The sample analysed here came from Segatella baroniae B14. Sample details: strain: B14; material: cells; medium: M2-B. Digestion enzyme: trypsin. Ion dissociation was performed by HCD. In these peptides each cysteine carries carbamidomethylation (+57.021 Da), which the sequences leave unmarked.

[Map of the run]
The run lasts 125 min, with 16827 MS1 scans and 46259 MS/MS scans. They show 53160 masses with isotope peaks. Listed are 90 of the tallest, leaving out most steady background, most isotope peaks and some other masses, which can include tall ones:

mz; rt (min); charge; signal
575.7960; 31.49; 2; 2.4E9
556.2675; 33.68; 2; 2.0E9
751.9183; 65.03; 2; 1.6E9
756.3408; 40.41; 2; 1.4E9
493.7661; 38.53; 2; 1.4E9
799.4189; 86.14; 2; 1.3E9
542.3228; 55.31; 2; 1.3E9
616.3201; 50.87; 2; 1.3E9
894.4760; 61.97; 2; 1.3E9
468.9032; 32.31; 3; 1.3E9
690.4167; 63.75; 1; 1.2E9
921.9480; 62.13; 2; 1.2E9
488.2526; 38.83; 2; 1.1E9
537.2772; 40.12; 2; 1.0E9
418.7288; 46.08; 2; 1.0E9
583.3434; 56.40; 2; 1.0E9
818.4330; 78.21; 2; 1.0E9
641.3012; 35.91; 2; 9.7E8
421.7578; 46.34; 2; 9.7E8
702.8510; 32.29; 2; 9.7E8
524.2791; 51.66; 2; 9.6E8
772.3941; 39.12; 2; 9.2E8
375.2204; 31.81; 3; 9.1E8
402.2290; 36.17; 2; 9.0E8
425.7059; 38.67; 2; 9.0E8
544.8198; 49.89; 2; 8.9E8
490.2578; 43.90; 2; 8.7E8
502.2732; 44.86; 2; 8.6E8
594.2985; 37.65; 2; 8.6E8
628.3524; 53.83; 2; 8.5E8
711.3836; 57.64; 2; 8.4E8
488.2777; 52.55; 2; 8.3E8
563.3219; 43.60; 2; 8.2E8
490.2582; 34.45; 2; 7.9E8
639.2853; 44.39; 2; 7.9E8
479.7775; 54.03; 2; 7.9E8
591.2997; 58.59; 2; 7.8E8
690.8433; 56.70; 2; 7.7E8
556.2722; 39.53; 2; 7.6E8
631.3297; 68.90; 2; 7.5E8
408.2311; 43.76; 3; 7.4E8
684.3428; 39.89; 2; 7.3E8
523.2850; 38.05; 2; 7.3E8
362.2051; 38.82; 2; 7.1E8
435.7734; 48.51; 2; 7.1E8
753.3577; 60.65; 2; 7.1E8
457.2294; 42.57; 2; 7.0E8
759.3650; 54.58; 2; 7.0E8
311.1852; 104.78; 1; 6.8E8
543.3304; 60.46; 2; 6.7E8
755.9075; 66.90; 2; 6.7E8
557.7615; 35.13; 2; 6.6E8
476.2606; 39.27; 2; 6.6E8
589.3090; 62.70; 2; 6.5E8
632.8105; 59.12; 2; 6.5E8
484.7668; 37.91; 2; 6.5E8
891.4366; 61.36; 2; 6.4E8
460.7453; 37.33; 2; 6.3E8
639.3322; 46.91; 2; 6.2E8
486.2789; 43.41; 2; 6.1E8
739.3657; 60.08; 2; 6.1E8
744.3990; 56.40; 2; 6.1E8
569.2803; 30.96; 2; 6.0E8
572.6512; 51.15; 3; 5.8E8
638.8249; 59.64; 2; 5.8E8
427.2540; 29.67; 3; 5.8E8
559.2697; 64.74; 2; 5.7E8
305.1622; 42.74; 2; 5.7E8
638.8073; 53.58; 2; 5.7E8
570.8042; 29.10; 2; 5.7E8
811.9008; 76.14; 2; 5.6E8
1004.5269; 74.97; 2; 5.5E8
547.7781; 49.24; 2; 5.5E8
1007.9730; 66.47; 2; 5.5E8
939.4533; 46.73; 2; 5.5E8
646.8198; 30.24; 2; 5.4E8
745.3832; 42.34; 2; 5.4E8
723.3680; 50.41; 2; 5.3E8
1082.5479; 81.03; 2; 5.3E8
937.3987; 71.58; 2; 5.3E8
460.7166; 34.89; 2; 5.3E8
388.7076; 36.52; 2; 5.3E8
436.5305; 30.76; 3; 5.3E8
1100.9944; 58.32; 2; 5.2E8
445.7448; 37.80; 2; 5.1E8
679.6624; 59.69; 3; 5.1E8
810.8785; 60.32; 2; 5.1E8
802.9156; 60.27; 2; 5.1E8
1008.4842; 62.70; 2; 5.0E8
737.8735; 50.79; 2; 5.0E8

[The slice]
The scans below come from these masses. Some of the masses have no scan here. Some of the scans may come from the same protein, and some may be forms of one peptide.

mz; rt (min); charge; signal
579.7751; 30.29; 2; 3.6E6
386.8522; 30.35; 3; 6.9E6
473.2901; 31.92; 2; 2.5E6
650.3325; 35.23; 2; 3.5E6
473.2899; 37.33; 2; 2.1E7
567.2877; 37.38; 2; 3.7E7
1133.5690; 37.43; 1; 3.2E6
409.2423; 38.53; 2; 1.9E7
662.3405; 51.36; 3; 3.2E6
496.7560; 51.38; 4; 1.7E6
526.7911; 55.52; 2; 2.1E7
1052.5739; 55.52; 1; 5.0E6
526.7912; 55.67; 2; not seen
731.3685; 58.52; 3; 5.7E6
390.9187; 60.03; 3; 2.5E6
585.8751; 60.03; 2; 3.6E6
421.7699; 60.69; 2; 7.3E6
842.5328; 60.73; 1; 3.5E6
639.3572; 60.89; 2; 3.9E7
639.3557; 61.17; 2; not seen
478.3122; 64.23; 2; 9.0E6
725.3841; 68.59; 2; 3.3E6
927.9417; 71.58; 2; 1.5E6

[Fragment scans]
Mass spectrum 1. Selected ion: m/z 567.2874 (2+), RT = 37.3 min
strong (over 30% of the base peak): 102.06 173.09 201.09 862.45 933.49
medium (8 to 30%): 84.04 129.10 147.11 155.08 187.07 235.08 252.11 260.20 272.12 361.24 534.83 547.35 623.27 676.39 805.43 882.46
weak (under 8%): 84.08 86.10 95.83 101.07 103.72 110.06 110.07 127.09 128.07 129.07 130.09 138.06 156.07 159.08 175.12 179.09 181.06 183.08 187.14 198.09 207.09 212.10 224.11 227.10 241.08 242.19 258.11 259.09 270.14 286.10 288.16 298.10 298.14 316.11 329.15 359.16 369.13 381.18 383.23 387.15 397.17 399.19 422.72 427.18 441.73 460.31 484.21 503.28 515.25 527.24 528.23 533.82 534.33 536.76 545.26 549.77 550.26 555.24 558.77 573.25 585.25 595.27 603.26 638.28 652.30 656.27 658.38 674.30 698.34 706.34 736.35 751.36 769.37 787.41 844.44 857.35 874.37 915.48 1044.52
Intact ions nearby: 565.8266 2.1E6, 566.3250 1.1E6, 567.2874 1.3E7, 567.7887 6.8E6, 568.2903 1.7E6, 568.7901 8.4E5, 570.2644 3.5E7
Interpreted peaks: 84.04 (immonium E-H2O), 84.08 (immonium K-NH3), 86.10 (immonium L/I), 101.07 (AG-CO internal), 102.06 (immonium E), 129.07 (AG internal), 129.10 (y1-H2O), 130.09 (y1-NH3), 147.11 (y1), 159.08 (GE-CO internal), 173.09 (a2), 183.08 (b2-H2O), 187.07 (GE internal), 201.09 (b2), 241.08 (EE-H2O internal), 242.19 (y2-H2O), 258.11 (EAG internal), 259.09 (EE internal), 260.20 (y2), 270.14 (SVT-H2O internal), 272.12 (b3), 288.16 (SVT internal), 298.10 (GEE-H2O internal), 316.11 (GEE internal), 329.15 (b4), 361.24 (y3), 387.15 (EAGE internal), 422.72 (y8-H2O²⁺), 460.31 (y4), 547.35 (y5), 558.77 (parent-NH3²⁺), 658.38 (y6-H2O), 676.39 (y6), 805.43 (y7), 844.44 (y8-H2O), 862.45 (y8), 915.48 (y9-H2O), 933.49 (y9), 1044.52 (y10-H2O)
Best candidate: AEAGEESVTLK
P(correct): 99%
From: Glycosyl hydrolase, family 2 (PBR_0787, D8E0G2, Segatella baroniae)

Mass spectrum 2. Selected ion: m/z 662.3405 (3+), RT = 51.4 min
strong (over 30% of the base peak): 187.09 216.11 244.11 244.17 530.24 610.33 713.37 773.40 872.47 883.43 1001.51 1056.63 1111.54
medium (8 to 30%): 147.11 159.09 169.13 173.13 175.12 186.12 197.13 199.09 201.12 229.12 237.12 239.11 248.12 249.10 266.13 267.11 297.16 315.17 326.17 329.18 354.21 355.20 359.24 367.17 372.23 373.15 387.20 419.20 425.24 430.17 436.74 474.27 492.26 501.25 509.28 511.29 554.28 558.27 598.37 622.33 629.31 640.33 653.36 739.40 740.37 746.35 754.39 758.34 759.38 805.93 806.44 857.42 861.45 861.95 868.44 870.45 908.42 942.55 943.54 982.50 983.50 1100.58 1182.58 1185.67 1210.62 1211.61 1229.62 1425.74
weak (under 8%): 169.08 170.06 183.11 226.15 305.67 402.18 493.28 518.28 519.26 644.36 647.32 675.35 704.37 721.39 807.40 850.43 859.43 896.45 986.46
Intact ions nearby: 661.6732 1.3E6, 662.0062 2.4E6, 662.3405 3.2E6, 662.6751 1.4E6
Interpreted peaks: 147.11 (y1), 159.09 (immonium W), 169.13 (PV-CO internal), 186.12 (GK internal), 197.13 (PV internal), 201.12 (VE-CO internal), 216.11 (a2), 226.15 (y2-H2O), 229.12 (VE internal), 239.11 (TH internal), 244.11 (b2), 244.17 (y2), 266.13 (HQ internal), 297.16 (y5-NH3²⁺), 305.67 (y5²⁺), 315.17 (EGK internal), 326.17 (PVE internal), 354.21 (y3-H2O), 355.20 (y3-NH3), 367.17 (THQ internal), 372.23 (y3), 373.15 (b3), 387.20 (y6²⁺), 402.18 (a4), 425.24 (PVEV internal), 430.17 (b4), 436.74 (y7²⁺), 492.26 (y4-NH3), 501.25 (y8²⁺), 509.28 (y4), 530.24 (YTHQ internal), 554.28 (PVEVE internal), 558.27 (b5), 610.33 (y5), 653.36 (PVEVEV internal), 704.37 (y12-H2O²⁺), 713.37 (y12²⁺), 754.39 (b7), 773.40 (y6), 805.93 (y14²⁺), 806.44 (y14²⁺ iso1), 861.45 (y15-H2O²⁺), 861.95 (y15-H2O²⁺ iso1), 870.45 (y15²⁺), 872.47 (y7), 883.43 (b8), 982.50 (b9), 983.50 (y8-H2O), 1001.51 (y8), 1100.58 (y9), 1111.54 (b10), 1210.62 (b11), 1211.61 (y10-H2O), 1229.62 (y10), 1425.74 (y12)
Best candidate: GWEGKPVEVEVYTHQPK via the M+2 peak
P(correct): 99%
From: Glycosyl hydrolase, family 2 (PBR_0787, D8E0G2, Segatella baroniae)

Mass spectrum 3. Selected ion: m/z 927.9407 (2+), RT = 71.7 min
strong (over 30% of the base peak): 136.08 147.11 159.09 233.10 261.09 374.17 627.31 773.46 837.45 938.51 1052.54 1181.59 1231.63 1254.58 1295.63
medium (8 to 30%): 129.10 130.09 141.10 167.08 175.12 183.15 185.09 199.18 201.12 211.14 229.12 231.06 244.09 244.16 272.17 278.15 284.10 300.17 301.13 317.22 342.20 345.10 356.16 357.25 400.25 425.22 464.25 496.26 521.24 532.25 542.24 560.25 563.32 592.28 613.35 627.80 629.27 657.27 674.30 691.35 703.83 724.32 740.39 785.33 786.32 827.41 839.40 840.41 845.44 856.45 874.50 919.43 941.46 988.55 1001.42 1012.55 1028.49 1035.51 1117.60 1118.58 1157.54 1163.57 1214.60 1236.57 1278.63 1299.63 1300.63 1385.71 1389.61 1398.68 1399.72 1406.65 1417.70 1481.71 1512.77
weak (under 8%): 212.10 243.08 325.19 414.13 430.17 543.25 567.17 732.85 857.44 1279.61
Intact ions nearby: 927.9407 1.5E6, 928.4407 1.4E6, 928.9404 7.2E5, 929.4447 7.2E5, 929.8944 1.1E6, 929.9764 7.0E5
Interpreted peaks: 129.10 (y1-H2O), 130.09 (y1-NH3), 136.08 (immonium Y), 147.11 (y1), 159.09 (immonium W), 183.15 (PL-CO internal), 211.14 (PL internal), 233.10 (a2), 243.08 (b2-H2O), 244.09 (NE internal), 261.09 (b2), 272.17 (LW-CO internal), 300.17 (LW internal), 301.13 (WN internal), 317.22 (y3), 356.16 (b3-H2O), 374.17 (b3), 400.25 (y4-CH4SO), 430.17 (WNE internal), 464.25 (y4), 521.24 (PLYM[+15.9949] internal), 542.24 (b4-H2O), 543.25 (LWNE internal), 560.25 (b4), 563.32 (y5-CH4SO), 592.28 (PLYM[+15.9949]A internal), 627.31 (y5), 657.27 (b5-NH3), 674.30 (b5), 691.35 (PLYM[+15.9949]AV internal), 732.85 (y12-NH3²⁺), 740.39 (y6), 773.46 (y7-CH4SO), 785.33 (b6-H2O), 786.32 (b6-NH3), 837.45 (y7), 874.50 (y8-CH4SO), 919.43 (parent-NH3²⁺), 938.51 (y8), 988.55 (y9-CH4SO), 1001.42 (b8-NH3), 1035.51 (y9-NH3), 1052.54 (y9), 1163.57 (y10-H2O), 1181.59 (y10), 1231.63 (y11-CH4SO), 1295.63 (y11), 1417.70 (y12-CH4SO), 1481.71 (y12)
Best candidate: EMLWNENTPLYM[+15.9949]AVK
P(correct): 99%
From: Glycosyl hydrolase, family 2 (PBR_0787, D8E0G2, Segatella baroniae)

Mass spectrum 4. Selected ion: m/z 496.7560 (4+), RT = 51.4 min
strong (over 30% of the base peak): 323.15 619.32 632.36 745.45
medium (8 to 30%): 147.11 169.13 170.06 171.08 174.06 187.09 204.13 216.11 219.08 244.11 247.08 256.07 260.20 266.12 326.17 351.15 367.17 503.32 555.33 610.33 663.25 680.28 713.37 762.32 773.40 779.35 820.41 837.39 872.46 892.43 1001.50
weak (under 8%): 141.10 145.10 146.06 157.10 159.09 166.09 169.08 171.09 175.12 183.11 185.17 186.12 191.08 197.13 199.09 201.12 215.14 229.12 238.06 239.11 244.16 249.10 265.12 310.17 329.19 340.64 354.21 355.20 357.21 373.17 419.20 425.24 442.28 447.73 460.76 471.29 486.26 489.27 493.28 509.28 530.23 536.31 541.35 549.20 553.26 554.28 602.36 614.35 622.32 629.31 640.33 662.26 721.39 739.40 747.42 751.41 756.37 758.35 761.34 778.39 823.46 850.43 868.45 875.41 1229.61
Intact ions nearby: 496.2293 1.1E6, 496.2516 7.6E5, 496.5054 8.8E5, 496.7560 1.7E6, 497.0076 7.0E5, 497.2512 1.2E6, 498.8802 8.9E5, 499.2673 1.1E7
Interpreted peaks: 147.11 (y1), 159.09 (immonium W), 216.11 (a2), 244.11 (b2), 244.16 (y2), 354.21 (y3-H2O), 355.20 (y3-NH3), 509.28 (y4), 610.33 (y5), 713.37 (y12²⁺), 756.37 (y6-NH3), 773.40 (y6), 872.46 (y7), 1001.50 (y8), 1229.61 (y10)
Best candidate: GWEGKPVEVEVYTHQPK via the M+1 peak
P(correct): 99%
From: Glycosyl hydrolase, family 2 (PBR_0787, D8E0G2, Segatella baroniae)

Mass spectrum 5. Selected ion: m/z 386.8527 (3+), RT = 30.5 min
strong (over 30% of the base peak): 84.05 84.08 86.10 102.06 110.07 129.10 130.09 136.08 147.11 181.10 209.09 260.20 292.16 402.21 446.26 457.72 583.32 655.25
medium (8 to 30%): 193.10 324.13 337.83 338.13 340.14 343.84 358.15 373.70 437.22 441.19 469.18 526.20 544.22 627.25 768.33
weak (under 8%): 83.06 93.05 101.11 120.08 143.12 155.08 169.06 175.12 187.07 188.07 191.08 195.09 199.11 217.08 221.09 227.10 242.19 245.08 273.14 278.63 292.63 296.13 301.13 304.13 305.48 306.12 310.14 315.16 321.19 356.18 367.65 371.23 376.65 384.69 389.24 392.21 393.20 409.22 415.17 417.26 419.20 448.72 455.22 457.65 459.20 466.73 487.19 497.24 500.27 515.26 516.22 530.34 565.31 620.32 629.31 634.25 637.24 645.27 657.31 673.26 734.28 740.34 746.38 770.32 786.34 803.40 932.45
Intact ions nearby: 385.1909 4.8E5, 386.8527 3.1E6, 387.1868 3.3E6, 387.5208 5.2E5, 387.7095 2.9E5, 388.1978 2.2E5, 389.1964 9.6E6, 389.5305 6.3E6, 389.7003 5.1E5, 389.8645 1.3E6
Interpreted peaks: 84.05 (immonium E-H2O), 84.08 (immonium K-NH3), 86.10 (immonium L/I), 101.11 (immonium K), 102.06 (a1), 110.07 (immonium H), 129.10 (y1-H2O), 130.09 (y1-NH3), 136.08 (immonium Y), 147.11 (y1), 169.06 (EG-H2O internal), 187.07 (EG internal), 193.10 (GY-CO internal), 195.09 (HG internal), 199.11 (a2), 209.09 (b2-H2O), 221.09 (GY internal), 227.10 (b2), 242.19 (y2-H2O), 260.20 (y2), 273.14 (YH-CO internal), 292.16 (y5²⁺), 301.13 (YH internal), 306.12 (HGE-H2O internal), 324.13 (HGE internal), 338.13 (b3-H2O), 343.84 (y9³⁺), 358.15 (GYH internal), 371.23 (y3-H2O), 373.70 (y6²⁺), 376.65 (b7-H2O²⁺), 389.24 (y3), 393.20 (y7-H2O²⁺), 402.21 (y7²⁺), 415.17 (GYHG internal), 437.22 (HGEI internal), 446.26 (y4), 457.72 (y8-H2O²⁺), 466.73 (y8²⁺), 487.19 (EGYH internal), 515.26 (y9²⁺), 565.31 (y5-H2O), 583.32 (y5), 746.38 (y6), 803.40 (y7), 932.45 (y8)
Best candidate: EPEGYHGEIK
P(correct): 99%
From: Glycosyl hydrolase, family 2 (PBR_0787, D8E0G2, Segatella baroniae)

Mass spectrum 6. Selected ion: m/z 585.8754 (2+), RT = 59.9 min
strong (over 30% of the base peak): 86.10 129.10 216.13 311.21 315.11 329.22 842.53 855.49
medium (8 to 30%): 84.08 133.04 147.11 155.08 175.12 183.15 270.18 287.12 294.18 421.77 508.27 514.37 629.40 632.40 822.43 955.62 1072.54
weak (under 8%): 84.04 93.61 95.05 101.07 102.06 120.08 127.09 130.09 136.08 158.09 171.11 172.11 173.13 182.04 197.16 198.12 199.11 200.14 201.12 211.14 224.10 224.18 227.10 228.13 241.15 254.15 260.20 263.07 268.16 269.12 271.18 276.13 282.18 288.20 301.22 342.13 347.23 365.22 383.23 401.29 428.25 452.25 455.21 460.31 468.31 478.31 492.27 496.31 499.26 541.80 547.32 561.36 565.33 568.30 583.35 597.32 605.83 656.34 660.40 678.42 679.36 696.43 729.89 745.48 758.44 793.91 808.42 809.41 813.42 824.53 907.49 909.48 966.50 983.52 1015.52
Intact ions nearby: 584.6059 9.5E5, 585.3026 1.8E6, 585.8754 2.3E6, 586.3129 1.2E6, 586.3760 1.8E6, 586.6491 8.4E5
Interpreted peaks: 84.08 (immonium K-NH3), 86.10 (immonium L/I), 129.10 (y1-H2O), 130.09 (y1-NH3), 147.11 (y1), 173.13 (LS-CO internal), 183.15 (LP-CO internal), 198.12 (b2-H2O), 199.11 (b2-NH3), 201.12 (LS internal), 211.14 (LP internal), 216.13 (b2), 260.20 (y2), 270.18 (b5²⁺), 282.18 (PIA internal), 301.22 (a3), 311.21 (b3-H2O), 329.22 (b3), 347.23 (y3), 383.23 (PIAT internal), 421.77 (y8²⁺), 460.31 (y4), 496.31 (PIATL internal), 561.36 (y5), 583.35 (PIATLS internal), 632.40 (y6), 745.48 (y7), 824.53 (b8), 842.53 (y8), 955.62 (y9)
Best candidate: SKLPIATLSLK
P(correct): 99%
From: Glycosyl hydrolase, family 2 (PBR_0787, D8E0G2, Segatella baroniae)

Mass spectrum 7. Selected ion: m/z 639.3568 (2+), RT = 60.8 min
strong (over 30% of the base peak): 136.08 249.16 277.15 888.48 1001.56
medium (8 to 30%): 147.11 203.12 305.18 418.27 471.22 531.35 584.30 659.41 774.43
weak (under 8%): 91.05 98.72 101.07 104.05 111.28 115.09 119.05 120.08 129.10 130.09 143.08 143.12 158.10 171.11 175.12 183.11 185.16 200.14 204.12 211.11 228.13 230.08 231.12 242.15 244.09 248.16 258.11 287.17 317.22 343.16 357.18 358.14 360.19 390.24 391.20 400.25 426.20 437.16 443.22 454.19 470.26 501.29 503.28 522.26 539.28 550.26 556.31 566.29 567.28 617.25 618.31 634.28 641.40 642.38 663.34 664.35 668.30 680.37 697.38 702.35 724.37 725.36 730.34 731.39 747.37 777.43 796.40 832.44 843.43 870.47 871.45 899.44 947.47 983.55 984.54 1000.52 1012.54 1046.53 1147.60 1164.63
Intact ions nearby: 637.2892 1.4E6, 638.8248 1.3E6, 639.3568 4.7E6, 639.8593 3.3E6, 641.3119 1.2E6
Interpreted peaks: 101.07 (immonium Q), 129.10 (y1-H2O), 130.09 (y1-NH3), 136.08 (immonium Y), 143.12 (IG-CO internal), 147.11 (y1), 171.11 (IG internal), 200.14 (LN-CO internal), 228.13 (LN internal), 230.08 (ND internal), 242.15 (QL internal), 244.09 (DQ internal), 248.16 (y2), 249.16 (a2), 277.15 (b2), 287.17 (y3-H2O), 305.18 (y3), 343.16 (LND internal), 357.18 (DQL internal), 358.14 (NDQ internal), 390.24 (b3), 391.20 (YLN internal), 400.25 (y4-H2O), 418.27 (y4), 470.26 (DQLI internal), 471.22 (LNDQ internal), 531.35 (y5), 641.40 (y6-H2O), 642.38 (y6-NH3), 659.41 (y6), 730.34 (b6-NH3), 747.37 (b6), 774.43 (y7), 843.43 (b7-NH3), 870.47 (y8-H2O), 871.45 (y8-NH3), 888.48 (y8), 983.55 (y9-H2O), 984.54 (y9-NH3), 1001.56 (y9), 1147.60 (y10-NH3), 1164.63 (y10)
Best candidate: LYLNDQLIGTK
P(correct): 99%
From: Glycosyl hydrolase, family 2 (PBR_0787, D8E0G2, Segatella baroniae)
Likely also present: MVVDTLDNLEK (2+), giving 231.12 (b2), 503.28 (y4), 618.31 (y5), 731.39 (y6), 832.44 (y7), 947.47 (y8), 1046.53 (y9)

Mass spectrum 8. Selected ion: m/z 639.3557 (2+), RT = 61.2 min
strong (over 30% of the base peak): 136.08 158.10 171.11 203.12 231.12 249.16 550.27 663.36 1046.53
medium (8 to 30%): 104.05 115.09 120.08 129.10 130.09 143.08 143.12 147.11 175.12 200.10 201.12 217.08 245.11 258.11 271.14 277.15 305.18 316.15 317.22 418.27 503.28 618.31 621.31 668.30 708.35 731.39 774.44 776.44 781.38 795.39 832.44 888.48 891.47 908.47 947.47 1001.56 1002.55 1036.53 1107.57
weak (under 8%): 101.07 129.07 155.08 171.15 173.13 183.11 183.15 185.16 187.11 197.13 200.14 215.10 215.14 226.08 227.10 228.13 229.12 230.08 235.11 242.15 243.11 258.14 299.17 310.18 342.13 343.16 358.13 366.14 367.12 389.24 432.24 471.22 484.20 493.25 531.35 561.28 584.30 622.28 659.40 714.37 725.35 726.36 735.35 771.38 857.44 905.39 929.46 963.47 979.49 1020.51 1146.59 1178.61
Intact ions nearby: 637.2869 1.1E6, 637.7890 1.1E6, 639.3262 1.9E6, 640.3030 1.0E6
Same precursor as scan 7 and at about the same time. The peaks in common include that scan's y1, y3, y4, y5, y6, y7, y8 and y9.
Interpreted peaks: 101.07 (immonium Q), 129.10 (y1-H2O), 130.09 (y1-NH3), 136.08 (immonium Y), 147.11 (y1), 249.16 (a2), 277.15 (b2), 305.18 (y3), 418.27 (y4), 531.35 (y5), 659.40 (y6), 774.44 (y7), 888.48 (y8), 1001.56 (y9)
Best candidate: LYLNDQLIGTK
P(correct): 99%
From: Glycosyl hydrolase, family 2 (PBR_0787, D8E0G2, Segatella baroniae)

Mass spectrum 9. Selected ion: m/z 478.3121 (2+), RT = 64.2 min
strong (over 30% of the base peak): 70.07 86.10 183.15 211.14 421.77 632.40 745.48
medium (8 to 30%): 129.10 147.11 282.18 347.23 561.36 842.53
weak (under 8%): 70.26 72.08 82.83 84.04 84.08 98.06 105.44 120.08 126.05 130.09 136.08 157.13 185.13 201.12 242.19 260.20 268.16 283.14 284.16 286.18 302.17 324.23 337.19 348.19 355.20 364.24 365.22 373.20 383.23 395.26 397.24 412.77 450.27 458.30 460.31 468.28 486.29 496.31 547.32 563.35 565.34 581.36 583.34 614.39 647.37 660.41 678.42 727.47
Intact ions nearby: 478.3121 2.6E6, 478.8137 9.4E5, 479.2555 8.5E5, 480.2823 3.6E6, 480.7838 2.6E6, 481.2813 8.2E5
Relative to scan 6, this peptide measures about 215.13 Da lighter. Recurring here: that scan's y2, y3, y4, y5, y6, y7, y8 and y8²⁺.
Interpreted peaks: 70.07 (immonium P), 84.08 (immonium K-NH3), 86.10 (immonium L/I), 129.10 (y1-H2O), 130.09 (y1-NH3), 147.11 (y1), 157.13 (IA-CO internal), 183.15 (a2), 185.13 (IA internal), 201.12 (LS internal), 211.14 (b2), 242.19 (y2-H2O), 260.20 (y2), 268.16 (IAT-H2O internal), 282.18 (PIA internal), 284.16 (TLS-H2O internal), 286.18 (IAT internal), 302.17 (TLS internal), 324.23 (b3), 347.23 (y3), 364.24 (y7-H2O²⁺), 373.20 (ATLS internal), 383.23 (PIAT internal), 395.26 (b4), 412.77 (y8-H2O²⁺), 421.77 (y8²⁺), 460.31 (y4), 496.31 (b5), 561.36 (y5), 583.34 (PIATLS internal), 614.39 (y6-H2O), 632.40 (y6), 678.42 (b7-H2O), 727.47 (y7-H2O), 745.48 (y7), 842.53 (y8)
Best candidate: LPIATLSLK
P(correct): 99%
From: Glycosyl hydrolase, family 2 (PBR_0787, D8E0G2, Segatella baroniae)

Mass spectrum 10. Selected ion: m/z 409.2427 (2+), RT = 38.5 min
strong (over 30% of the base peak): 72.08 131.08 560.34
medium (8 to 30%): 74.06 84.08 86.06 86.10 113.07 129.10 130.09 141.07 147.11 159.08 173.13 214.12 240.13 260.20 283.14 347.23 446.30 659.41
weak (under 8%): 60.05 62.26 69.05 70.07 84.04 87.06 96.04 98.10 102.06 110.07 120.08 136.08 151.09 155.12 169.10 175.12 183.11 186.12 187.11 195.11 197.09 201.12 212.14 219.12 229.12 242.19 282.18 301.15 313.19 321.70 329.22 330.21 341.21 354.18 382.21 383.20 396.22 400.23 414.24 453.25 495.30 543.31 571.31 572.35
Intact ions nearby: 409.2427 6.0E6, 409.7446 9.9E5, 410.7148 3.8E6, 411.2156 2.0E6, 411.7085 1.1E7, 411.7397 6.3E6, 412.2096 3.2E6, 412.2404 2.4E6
Interpreted peaks: 60.05 (immonium S), 72.08 (immonium V), 74.06 (immonium T), 84.08 (immonium K-NH3), 86.10 (immonium L/I), 87.06 (immonium N), 129.10 (y1-H2O), 130.09 (y1-NH3), 131.08 (a2), 141.07 (b2-H2O), 147.11 (y1), 159.08 (b2), 169.10 (VS-H2O internal), 173.13 (TV-CO internal), 183.11 (TV-H2O internal), 186.12 (VN-CO internal), 187.11 (VS internal), 201.12 (TV internal), 214.12 (VN internal), 240.13 (b3-H2O), 242.19 (y2-H2O), 260.20 (y2), 283.14 (NVS-H2O internal), 301.15 (NVS internal), 313.19 (VNV internal), 321.70 (y6-NH3²⁺), 329.22 (y3-H2O), 330.21 (y6²⁺), 347.23 (y3), 354.18 (b4-H2O), 400.23 (parent-H2O²⁺), 414.24 (TVNV internal), 446.30 (y4), 453.25 (b5-H2O), 543.31 (y5-NH3), 560.34 (y5), 659.41 (y6)
Best candidate: GTVNVSIK
P(correct): 99%
From: Glycosyl hydrolase, family 2 (PBR_0787, D8E0G2, Segatella baroniae)

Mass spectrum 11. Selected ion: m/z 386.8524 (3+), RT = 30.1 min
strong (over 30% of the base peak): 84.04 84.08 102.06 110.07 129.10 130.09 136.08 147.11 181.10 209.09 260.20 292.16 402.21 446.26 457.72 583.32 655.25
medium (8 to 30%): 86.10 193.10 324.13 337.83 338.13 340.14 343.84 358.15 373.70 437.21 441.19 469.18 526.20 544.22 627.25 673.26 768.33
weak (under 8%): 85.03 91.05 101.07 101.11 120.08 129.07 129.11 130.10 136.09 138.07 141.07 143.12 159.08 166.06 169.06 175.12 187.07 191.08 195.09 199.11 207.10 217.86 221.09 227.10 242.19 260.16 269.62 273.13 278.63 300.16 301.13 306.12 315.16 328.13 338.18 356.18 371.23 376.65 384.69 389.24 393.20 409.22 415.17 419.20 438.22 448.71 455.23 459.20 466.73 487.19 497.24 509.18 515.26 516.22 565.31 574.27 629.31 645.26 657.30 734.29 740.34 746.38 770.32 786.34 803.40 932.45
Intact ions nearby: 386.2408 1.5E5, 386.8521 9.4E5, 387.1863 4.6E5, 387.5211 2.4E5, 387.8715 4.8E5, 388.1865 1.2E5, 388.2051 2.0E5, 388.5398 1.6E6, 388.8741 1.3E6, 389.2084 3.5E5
The same precursor as scan 5 and at about the same time. The peaks in common include scan 5's y6, y6²⁺, y7, y7²⁺, y8, y8²⁺, y9²⁺ and y9³⁺.
Interpreted peaks: 84.04 (immonium E-H2O), 84.08 (immonium K-NH3), 86.10 (immonium L/I), 101.11 (immonium K), 102.06 (a1), 110.07 (immonium H), 129.10 (y1-H2O), 130.09 (y1-NH3), 136.08 (immonium Y), 147.11 (y1), 159.08 (EG-CO internal), 169.06 (EG-H2O internal), 187.07 (EG internal), 193.10 (GY-CO internal), 195.09 (HG internal), 199.11 (a2), 209.09 (b2-H2O), 221.09 (GY internal), 227.10 (b2), 242.19 (y2-H2O), 260.20 (y2), 273.13 (YH-CO internal), 292.16 (y5²⁺), 300.16 (GEI internal), 301.13 (YH internal), 306.12 (HGE-H2O internal), 324.13 (HGE internal), 338.13 (b3-H2O), 343.84 (y9³⁺), 358.15 (GYH internal), 371.23 (y3-H2O), 373.70 (y6²⁺), 376.65 (b7-H2O²⁺), 389.24 (y3), 393.20 (y7-H2O²⁺), 402.21 (y7²⁺), 415.17 (GYHG internal), 437.21 (HGEI internal), 446.26 (y4), 457.72 (y8-H2O²⁺), 466.73 (y8²⁺), 487.19 (EGYH internal), 515.26 (y9²⁺), 565.31 (y5-H2O), 583.32 (y5), 746.38 (y6), 770.32 (b7), 803.40 (y7), 932.45 (y8)
Best candidate: EPEGYHGEIK
P(correct): 99%
From: Glycosyl hydrolase, family 2 (PBR_0787, D8E0G2, Segatella baroniae)

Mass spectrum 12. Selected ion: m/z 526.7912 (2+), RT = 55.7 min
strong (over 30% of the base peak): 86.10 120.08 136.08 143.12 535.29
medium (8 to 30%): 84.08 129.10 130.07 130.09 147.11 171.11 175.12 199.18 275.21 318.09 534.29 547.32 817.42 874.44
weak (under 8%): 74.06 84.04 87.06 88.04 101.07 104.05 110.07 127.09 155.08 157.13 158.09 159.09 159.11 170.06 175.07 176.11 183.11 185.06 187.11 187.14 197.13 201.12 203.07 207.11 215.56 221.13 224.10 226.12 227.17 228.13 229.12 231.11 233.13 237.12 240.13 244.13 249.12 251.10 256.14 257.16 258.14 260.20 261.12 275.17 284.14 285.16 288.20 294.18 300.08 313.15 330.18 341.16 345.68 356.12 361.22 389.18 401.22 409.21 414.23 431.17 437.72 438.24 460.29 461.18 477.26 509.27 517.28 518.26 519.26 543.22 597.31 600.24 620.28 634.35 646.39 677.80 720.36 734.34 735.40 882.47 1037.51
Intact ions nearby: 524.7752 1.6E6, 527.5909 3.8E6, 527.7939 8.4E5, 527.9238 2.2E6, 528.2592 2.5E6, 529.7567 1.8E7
Interpreted peaks: 74.06 (immonium T), 84.04 (immonium Q-NH3), 84.08 (immonium K-NH3), 101.07 (immonium Q), 120.08 (immonium F), 129.10 (y1-H2O), 130.09 (y1-NH3), 136.08 (immonium Y), 143.12 (a2), 147.11 (y1), 171.11 (b2), 257.16 (y2-H2O), 258.14 (y2-NH3), 275.17 (y2), 389.18 (PYQ internal), 401.22 (b4-H2O), 438.24 (y3), 517.28 (y4-H2O), 518.26 (y4-NH3), 535.29 (y4), 634.35 (y5), 735.40 (y6), 882.47 (y7)
Best candidate: AVFTVPYQK
P(correct): 99%
From: Glycosyl hydrolase, family 2 (PBR_0787, D8E0G2, Segatella baroniae)
Likely also present: LLDSDYGPWGSDKK (3+), giving 227.17 (b2), 275.21 (y2), 477.26 (y4), 534.29 (y5), 720.36 (y6), 817.42 (y7), 874.44 (y8), 1037.51 (y9)

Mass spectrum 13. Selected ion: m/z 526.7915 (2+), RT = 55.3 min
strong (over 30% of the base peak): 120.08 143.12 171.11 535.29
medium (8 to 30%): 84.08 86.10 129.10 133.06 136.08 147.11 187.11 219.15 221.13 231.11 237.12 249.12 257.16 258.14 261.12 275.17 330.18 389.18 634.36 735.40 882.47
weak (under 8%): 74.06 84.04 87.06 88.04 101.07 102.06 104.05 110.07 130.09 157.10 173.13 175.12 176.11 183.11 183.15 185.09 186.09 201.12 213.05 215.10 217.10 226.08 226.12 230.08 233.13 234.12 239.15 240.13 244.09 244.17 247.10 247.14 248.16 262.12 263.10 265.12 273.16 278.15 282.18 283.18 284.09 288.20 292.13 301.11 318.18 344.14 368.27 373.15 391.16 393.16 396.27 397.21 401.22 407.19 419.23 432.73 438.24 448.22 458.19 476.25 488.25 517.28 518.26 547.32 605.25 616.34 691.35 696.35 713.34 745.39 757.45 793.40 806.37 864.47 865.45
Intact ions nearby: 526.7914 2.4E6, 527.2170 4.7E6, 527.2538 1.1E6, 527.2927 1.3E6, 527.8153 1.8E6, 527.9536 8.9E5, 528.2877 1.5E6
The same precursor as scan 12 and at about the same time. Recurring here: scan 12's b2, y1, y2, y3, y4, y5, y6 and y7.
Interpreted peaks: 74.06 (immonium T), 84.04 (immonium Q-NH3), 84.08 (immonium K-NH3), 101.07 (immonium Q), 120.08 (immonium F), 129.10 (y1-H2O), 130.09 (y1-NH3), 136.08 (immonium Y), 143.12 (a2), 147.11 (y1), 171.11 (b2), 173.13 (TV-CO internal), 183.11 (TV-H2O internal), 201.12 (TV internal), 219.15 (VF-CO internal), 221.13 (FT-CO internal), 231.11 (FT-H2O internal), 233.13 (PY-CO internal), 247.14 (VF internal), 249.12 (FT internal), 257.16 (y2-H2O), 258.14 (y2-NH3), 261.12 (PY internal), 275.17 (y2), 292.13 (YQ internal), 318.18 (b3), 389.18 (PYQ internal), 401.22 (b4-H2O), 419.23 (b4), 432.73 (y7-H2O²⁺), 438.24 (y3), 488.25 (VPYQ internal), 517.28 (y4-H2O), 518.26 (y4-NH3), 535.29 (y4), 634.36 (y5), 735.40 (y6), 864.47 (y7-H2O), 882.47 (y7)
Best candidate: AVFTVPYQK
P(correct): 99%
From: Glycosyl hydrolase, family 2 (PBR_0787, D8E0G2, Segatella baroniae)

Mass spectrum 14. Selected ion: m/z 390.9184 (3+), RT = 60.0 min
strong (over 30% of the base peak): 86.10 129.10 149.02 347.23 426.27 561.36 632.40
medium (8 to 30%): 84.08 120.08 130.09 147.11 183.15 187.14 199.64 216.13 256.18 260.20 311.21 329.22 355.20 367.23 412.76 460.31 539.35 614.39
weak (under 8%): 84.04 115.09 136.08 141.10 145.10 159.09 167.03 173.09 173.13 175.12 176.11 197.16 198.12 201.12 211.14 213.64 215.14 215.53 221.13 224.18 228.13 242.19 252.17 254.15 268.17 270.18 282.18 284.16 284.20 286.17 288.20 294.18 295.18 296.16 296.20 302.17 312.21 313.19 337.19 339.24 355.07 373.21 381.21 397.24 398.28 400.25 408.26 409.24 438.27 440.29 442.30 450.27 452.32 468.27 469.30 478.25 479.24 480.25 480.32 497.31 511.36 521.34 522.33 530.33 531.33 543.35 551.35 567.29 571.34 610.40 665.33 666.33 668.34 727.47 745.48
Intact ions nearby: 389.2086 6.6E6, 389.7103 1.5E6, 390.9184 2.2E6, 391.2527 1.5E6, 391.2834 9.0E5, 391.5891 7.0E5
The same neutral mass as scan 6, in a different charge state and at about the same time. Shared peaks include scan 6's b5²⁺, y1, y2, y3, y4, y5, y6 and y7.
Interpreted peaks: 84.08 (immonium K-NH3), 86.10 (immonium L/I), 129.10 (y1-H2O), 130.09 (y1-NH3), 145.10 (AT-CO internal), 147.11 (y1), 173.09 (AT internal), 173.13 (LS-CO internal), 183.15 (LP-CO internal), 187.14 (TL-CO internal), 198.12 (b2-H2O), 201.12 (LS internal), 211.14 (LP internal), 213.64 (b4²⁺), 215.14 (TL internal), 216.13 (b2), 242.19 (y2-H2O), 260.20 (y2), 268.17 (IAT-H2O internal), 270.18 (b5²⁺), 282.18 (PIA internal), 284.16 (TLS-H2O internal), 286.17 (IAT internal), 302.17 (TLS internal), 311.21 (b3-H2O), 329.22 (b3), 339.24 (KLP internal), 347.23 (y3), 373.21 (ATLS internal), 398.28 (a4), 408.26 (b4-H2O), 409.24 (b4-NH3), 412.76 (b8²⁺), 426.27 (b4), 442.30 (y4-H2O), 452.32 (KLPI internal), 460.31 (y4), 469.30 (y9-H2O²⁺), 511.36 (a5), 521.34 (b5-H2O), 522.33 (b5-NH3), 539.35 (b5), 543.35 (y5-H2O), 561.36 (y5), 610.40 (b6), 614.39 (y6-H2O), 632.40 (y6), 727.47 (y7-H2O), 745.48 (y7)
Best candidate: SKLPIATLSLK
P(correct): 99%
From: Glycosyl hydrolase, family 2 (PBR_0787, D8E0G2, Segatella baroniae)

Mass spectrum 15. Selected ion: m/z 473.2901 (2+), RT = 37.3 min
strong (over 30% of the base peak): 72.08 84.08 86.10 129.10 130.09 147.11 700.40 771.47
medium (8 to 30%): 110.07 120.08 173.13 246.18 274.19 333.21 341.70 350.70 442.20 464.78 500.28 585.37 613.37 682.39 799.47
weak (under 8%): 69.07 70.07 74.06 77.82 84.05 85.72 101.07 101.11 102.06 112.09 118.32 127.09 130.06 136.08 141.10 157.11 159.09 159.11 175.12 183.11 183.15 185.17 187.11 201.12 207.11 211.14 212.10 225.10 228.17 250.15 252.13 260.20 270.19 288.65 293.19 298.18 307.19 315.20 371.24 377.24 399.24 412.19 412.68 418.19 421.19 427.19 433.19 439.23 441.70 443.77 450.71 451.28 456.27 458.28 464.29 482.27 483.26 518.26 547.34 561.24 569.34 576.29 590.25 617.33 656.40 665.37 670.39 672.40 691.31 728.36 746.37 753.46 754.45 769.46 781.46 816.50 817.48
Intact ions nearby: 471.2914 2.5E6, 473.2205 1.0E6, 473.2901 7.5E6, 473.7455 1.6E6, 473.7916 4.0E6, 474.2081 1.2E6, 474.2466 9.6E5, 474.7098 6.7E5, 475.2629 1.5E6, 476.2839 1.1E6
Interpreted peaks: 72.08 (immonium V), 74.06 (immonium T), 84.08 (immonium K-NH3), 86.10 (immonium L/I), 101.11 (a1), 129.10 (y1-H2O), 130.09 (y1-NH3), 147.11 (y1), 159.11 (VS-CO internal), 173.13 (TV-CO internal), 183.11 (TV-H2O internal), 187.11 (VS internal), 201.12 (TV internal), 260.20 (y2), 464.29 (parent-H2O²⁺), 464.78 (parent-NH3²⁺), 482.27 (b5-H2O), 483.26 (b5-NH3), 500.28 (b5), 771.47 (a8), 781.46 (b8-H2O), 799.47 (b8), 817.48 (y8)
Best candidate: KGTVNVSIK
P(correct): 80%
From: Glycosyl hydrolase, family 2 (PBR_0787, D8E0G2, Segatella baroniae), if the peptide is right

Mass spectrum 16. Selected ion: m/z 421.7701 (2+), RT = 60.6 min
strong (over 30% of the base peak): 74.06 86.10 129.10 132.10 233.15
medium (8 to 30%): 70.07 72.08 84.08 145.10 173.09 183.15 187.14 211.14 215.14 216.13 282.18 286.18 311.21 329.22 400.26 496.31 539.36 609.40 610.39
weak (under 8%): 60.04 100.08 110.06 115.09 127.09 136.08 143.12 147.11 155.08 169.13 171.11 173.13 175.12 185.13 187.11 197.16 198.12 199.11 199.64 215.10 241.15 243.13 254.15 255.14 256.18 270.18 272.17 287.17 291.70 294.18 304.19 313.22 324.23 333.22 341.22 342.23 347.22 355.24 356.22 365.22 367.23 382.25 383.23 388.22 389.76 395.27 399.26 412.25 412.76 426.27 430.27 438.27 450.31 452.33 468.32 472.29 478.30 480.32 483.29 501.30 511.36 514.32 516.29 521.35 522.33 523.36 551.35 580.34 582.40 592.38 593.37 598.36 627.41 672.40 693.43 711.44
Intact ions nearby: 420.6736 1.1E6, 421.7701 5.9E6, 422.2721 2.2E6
Against scan 14, this peptide measures about 328.21 Da lighter. Shared peaks include that scan's b2, b3, b4, b5, b5²⁺ and b6. Shifted by that mass: scan 14's y4 to 132.10 (y1 here), y5 to 233.15 (y2 here), y6 to 304.19 (y3 here).
Interpreted peaks: 60.04 (a1), 70.07 (immonium P), 74.06 (immonium T), 84.08 (immonium K-NH3), 86.10 (immonium L/I), 132.10 (y1), 145.10 (AT-CO internal), 155.08 (AT-H2O internal), 173.09 (AT internal), 183.15 (LP-CO internal), 185.13 (IA internal), 198.12 (b2-H2O), 199.11 (b2-NH3), 211.14 (LP internal), 215.14 (y2-H2O), 216.13 (b2), 233.15 (y2), 270.18 (b5²⁺), 282.18 (PIA internal), 286.18 (y3-H2O), 304.19 (y3), 311.21 (b3-H2O), 324.23 (LPI internal), 329.22 (b3), 347.22 (b7-H2O²⁺), 356.22 (b7²⁺), 383.23 (PIAT internal), 395.27 (LPIA internal), 399.26 (y4-H2O), 412.76 (parent-H2O²⁺), 426.27 (b4), 452.33 (KLPI internal), 496.31 (y5-H2O), 511.36 (a5), 514.32 (y5), 522.33 (b5-NH3), 539.36 (b5), 582.40 (a6), 592.38 (b6-H2O), 593.37 (b6-NH3), 609.40 (y6-H2O), 610.39 (b6), 627.41 (y6), 693.43 (b7-H2O), 711.44 (b7)
Best candidate: SKLPIATL
P(correct): 98%
From: Glycosyl hydrolase, family 2 (PBR_0787, D8E0G2, Segatella baroniae)

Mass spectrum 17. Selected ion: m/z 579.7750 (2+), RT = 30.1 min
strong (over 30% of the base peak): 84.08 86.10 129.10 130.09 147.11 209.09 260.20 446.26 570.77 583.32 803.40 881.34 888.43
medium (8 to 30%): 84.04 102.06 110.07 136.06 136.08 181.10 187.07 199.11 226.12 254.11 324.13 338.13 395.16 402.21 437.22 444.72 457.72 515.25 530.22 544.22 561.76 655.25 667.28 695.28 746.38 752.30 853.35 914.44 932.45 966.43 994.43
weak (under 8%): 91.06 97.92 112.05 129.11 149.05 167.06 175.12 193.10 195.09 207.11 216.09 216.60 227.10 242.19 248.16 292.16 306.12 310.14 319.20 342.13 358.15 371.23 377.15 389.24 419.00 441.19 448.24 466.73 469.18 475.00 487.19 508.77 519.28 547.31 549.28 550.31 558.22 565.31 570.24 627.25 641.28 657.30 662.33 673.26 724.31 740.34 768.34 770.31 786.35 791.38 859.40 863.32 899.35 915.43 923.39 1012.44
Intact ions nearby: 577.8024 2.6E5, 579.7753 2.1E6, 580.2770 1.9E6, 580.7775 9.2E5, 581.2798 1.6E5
The same neutral mass as scan 11, in a different charge state and at about the same time. Recurring here: that scan's y5, y5²⁺, y6, y7, y7²⁺, y8, y8²⁺ and y9²⁺.
Interpreted peaks: 84.04 (immonium E-H2O), 84.08 (immonium K-NH3), 86.10 (immonium L/I), 102.06 (a1), 110.07 (immonium H), 129.10 (y1-H2O), 130.09 (y1-NH3), 136.08 (immonium Y), 147.11 (y1), 187.07 (EG internal), 195.09 (HG internal), 199.11 (a2), 209.09 (b2-H2O), 227.10 (b2), 242.19 (y2-H2O), 260.20 (y2), 292.16 (y5²⁺), 306.12 (HGE-H2O internal), 324.13 (HGE internal), 338.13 (b3-H2O), 358.15 (GYH internal), 371.23 (y3-H2O), 389.24 (y3), 395.16 (b4-H2O), 402.21 (y7²⁺), 437.22 (HGEI internal), 446.26 (y4), 457.72 (y8-H2O²⁺), 466.73 (y8²⁺), 487.19 (EGYH internal), 515.25 (y9²⁺), 558.22 (b5-H2O), 565.31 (y5-H2O), 570.77 (parent-H2O²⁺), 583.32 (y5), 695.28 (b6-H2O), 746.38 (y6), 752.30 (b7-H2O), 770.31 (b7), 803.40 (y7), 881.34 (b8-H2O), 899.35 (b8), 914.44 (y8-H2O), 932.45 (y8), 994.43 (b9-H2O), 1012.44 (b9)
Best candidate: EPEGYHGEIK
P(correct): 99%
From: Glycosyl hydrolase, family 2 (PBR_0787, D8E0G2, Segatella baroniae)

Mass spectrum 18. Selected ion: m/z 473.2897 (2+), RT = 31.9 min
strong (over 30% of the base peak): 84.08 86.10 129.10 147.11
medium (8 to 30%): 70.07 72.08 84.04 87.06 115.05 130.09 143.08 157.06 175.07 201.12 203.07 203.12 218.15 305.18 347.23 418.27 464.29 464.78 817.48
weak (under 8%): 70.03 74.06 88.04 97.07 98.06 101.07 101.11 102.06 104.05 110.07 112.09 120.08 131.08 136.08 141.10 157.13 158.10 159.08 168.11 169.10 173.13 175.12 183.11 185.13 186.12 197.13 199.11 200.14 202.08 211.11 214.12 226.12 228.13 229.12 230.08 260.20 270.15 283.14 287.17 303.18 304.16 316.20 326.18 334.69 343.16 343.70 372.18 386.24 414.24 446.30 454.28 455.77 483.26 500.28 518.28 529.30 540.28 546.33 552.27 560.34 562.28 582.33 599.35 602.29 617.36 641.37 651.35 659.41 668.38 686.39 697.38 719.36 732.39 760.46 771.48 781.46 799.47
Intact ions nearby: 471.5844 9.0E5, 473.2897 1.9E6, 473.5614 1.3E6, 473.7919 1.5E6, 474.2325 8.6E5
Relative to scan 10, this peptide measures about 128.09 Da heavier. Recurring here: that scan's y1, y2, y3, y4, y5 and y6. Shifted by that mass: scan 10's b2 to 287.17 (b3 here).
Interpreted peaks: 72.08 (immonium V), 74.06 (immonium T), 84.08 (immonium K-NH3), 86.10 (immonium L/I), 87.06 (immonium N), 101.11 (a1), 129.10 (y1-H2O), 130.09 (y1-NH3), 147.11 (y1), 168.11 (b2-H2O), 169.10 (b2-NH3), 186.12 (b2), 260.20 (y2), 270.15 (b3-NH3), 287.17 (b3), 334.69 (b7-H2O²⁺), 343.70 (b7²⁺), 347.23 (y3), 386.24 (b4), 414.24 (TVNV internal), 446.30 (y4), 464.29 (parent-H2O²⁺), 464.78 (parent-NH3²⁺), 483.26 (b5-NH3), 500.28 (b5), 560.34 (y5), 582.33 (b6-NH3), 599.35 (b6), 659.41 (y6), 668.38 (b7-H2O), 686.39 (b7), 760.46 (y7), 781.46 (b8-H2O), 799.47 (b8), 817.48 (y8)
Best candidate: KGTVNVSIK
P(correct): 99%
From: Glycosyl hydrolase, family 2 (PBR_0787, D8E0G2, Segatella baroniae)

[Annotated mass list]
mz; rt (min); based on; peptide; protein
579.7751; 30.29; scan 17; EPEGYHGEIK; Glycosyl hydrolase, family 2 (D8E0G2)
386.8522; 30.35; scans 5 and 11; EPEGYHGEIK; Glycosyl hydrolase, family 2 (D8E0G2)
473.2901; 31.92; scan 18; KGTVNVSIK; Glycosyl hydrolase, family 2 (D8E0G2)
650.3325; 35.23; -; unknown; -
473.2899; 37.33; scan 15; KGTVNVSIK (uncertain); Glycosyl hydrolase, family 2 (D8E0G2), if the peptide is right
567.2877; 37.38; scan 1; AEAGEESVTLK; Glycosyl hydrolase, family 2 (D8E0G2)
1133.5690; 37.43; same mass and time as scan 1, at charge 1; AEAGEESVTLK; Glycosyl hydrolase, family 2 (D8E0G2)
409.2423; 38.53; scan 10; GTVNVSIK; Glycosyl hydrolase, family 2 (D8E0G2)
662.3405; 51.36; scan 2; GWEGKPVEVEVYTHQPK via the M+2 peak; Glycosyl hydrolase, family 2 (D8E0G2)
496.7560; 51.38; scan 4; GWEGKPVEVEVYTHQPK via the M+1 peak; Glycosyl hydrolase, family 2 (D8E0G2)
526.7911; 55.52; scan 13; AVFTVPYQK; Glycosyl hydrolase, family 2 (D8E0G2)
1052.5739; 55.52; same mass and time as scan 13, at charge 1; AVFTVPYQK; Glycosyl hydrolase, family 2 (D8E0G2)
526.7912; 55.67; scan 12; AVFTVPYQK; Glycosyl hydrolase, family 2 (D8E0G2)
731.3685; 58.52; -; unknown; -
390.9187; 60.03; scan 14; SKLPIATLSLK; Glycosyl hydrolase, family 2 (D8E0G2)
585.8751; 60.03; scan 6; SKLPIATLSLK; Glycosyl hydrolase, family 2 (D8E0G2)
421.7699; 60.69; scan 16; SKLPIATL; Glycosyl hydrolase, family 2 (D8E0G2)
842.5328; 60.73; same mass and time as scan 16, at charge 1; SKLPIATL; Glycosyl hydrolase, family 2 (D8E0G2)
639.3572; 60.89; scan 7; LYLNDQLIGTK; Glycosyl hydrolase, family 2 (D8E0G2)
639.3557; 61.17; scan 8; LYLNDQLIGTK; Glycosyl hydrolase, family 2 (D8E0G2)
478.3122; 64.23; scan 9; LPIATLSLK; Glycosyl hydrolase, family 2 (D8E0G2)
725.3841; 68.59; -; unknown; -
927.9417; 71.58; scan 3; EMLWNENTPLYM[+15.9949]AVK; Glycosyl hydrolase, family 2 (D8E0G2)

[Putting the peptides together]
- Scans 1, 2, 3, 4, 5, 6, 7, 8, 9, 10, 11, 12, 13, 14, 16, 17 and 18: 11 peptides of Glycosyl hydrolase, family 2 (PBR_0787, D8E0G2, Segatella baroniae). These scans cover residues 553-577, 594-610, 613-623, 633-641, 646-656 and 748-767 of its 769 residues. Scan 15 may belong here too.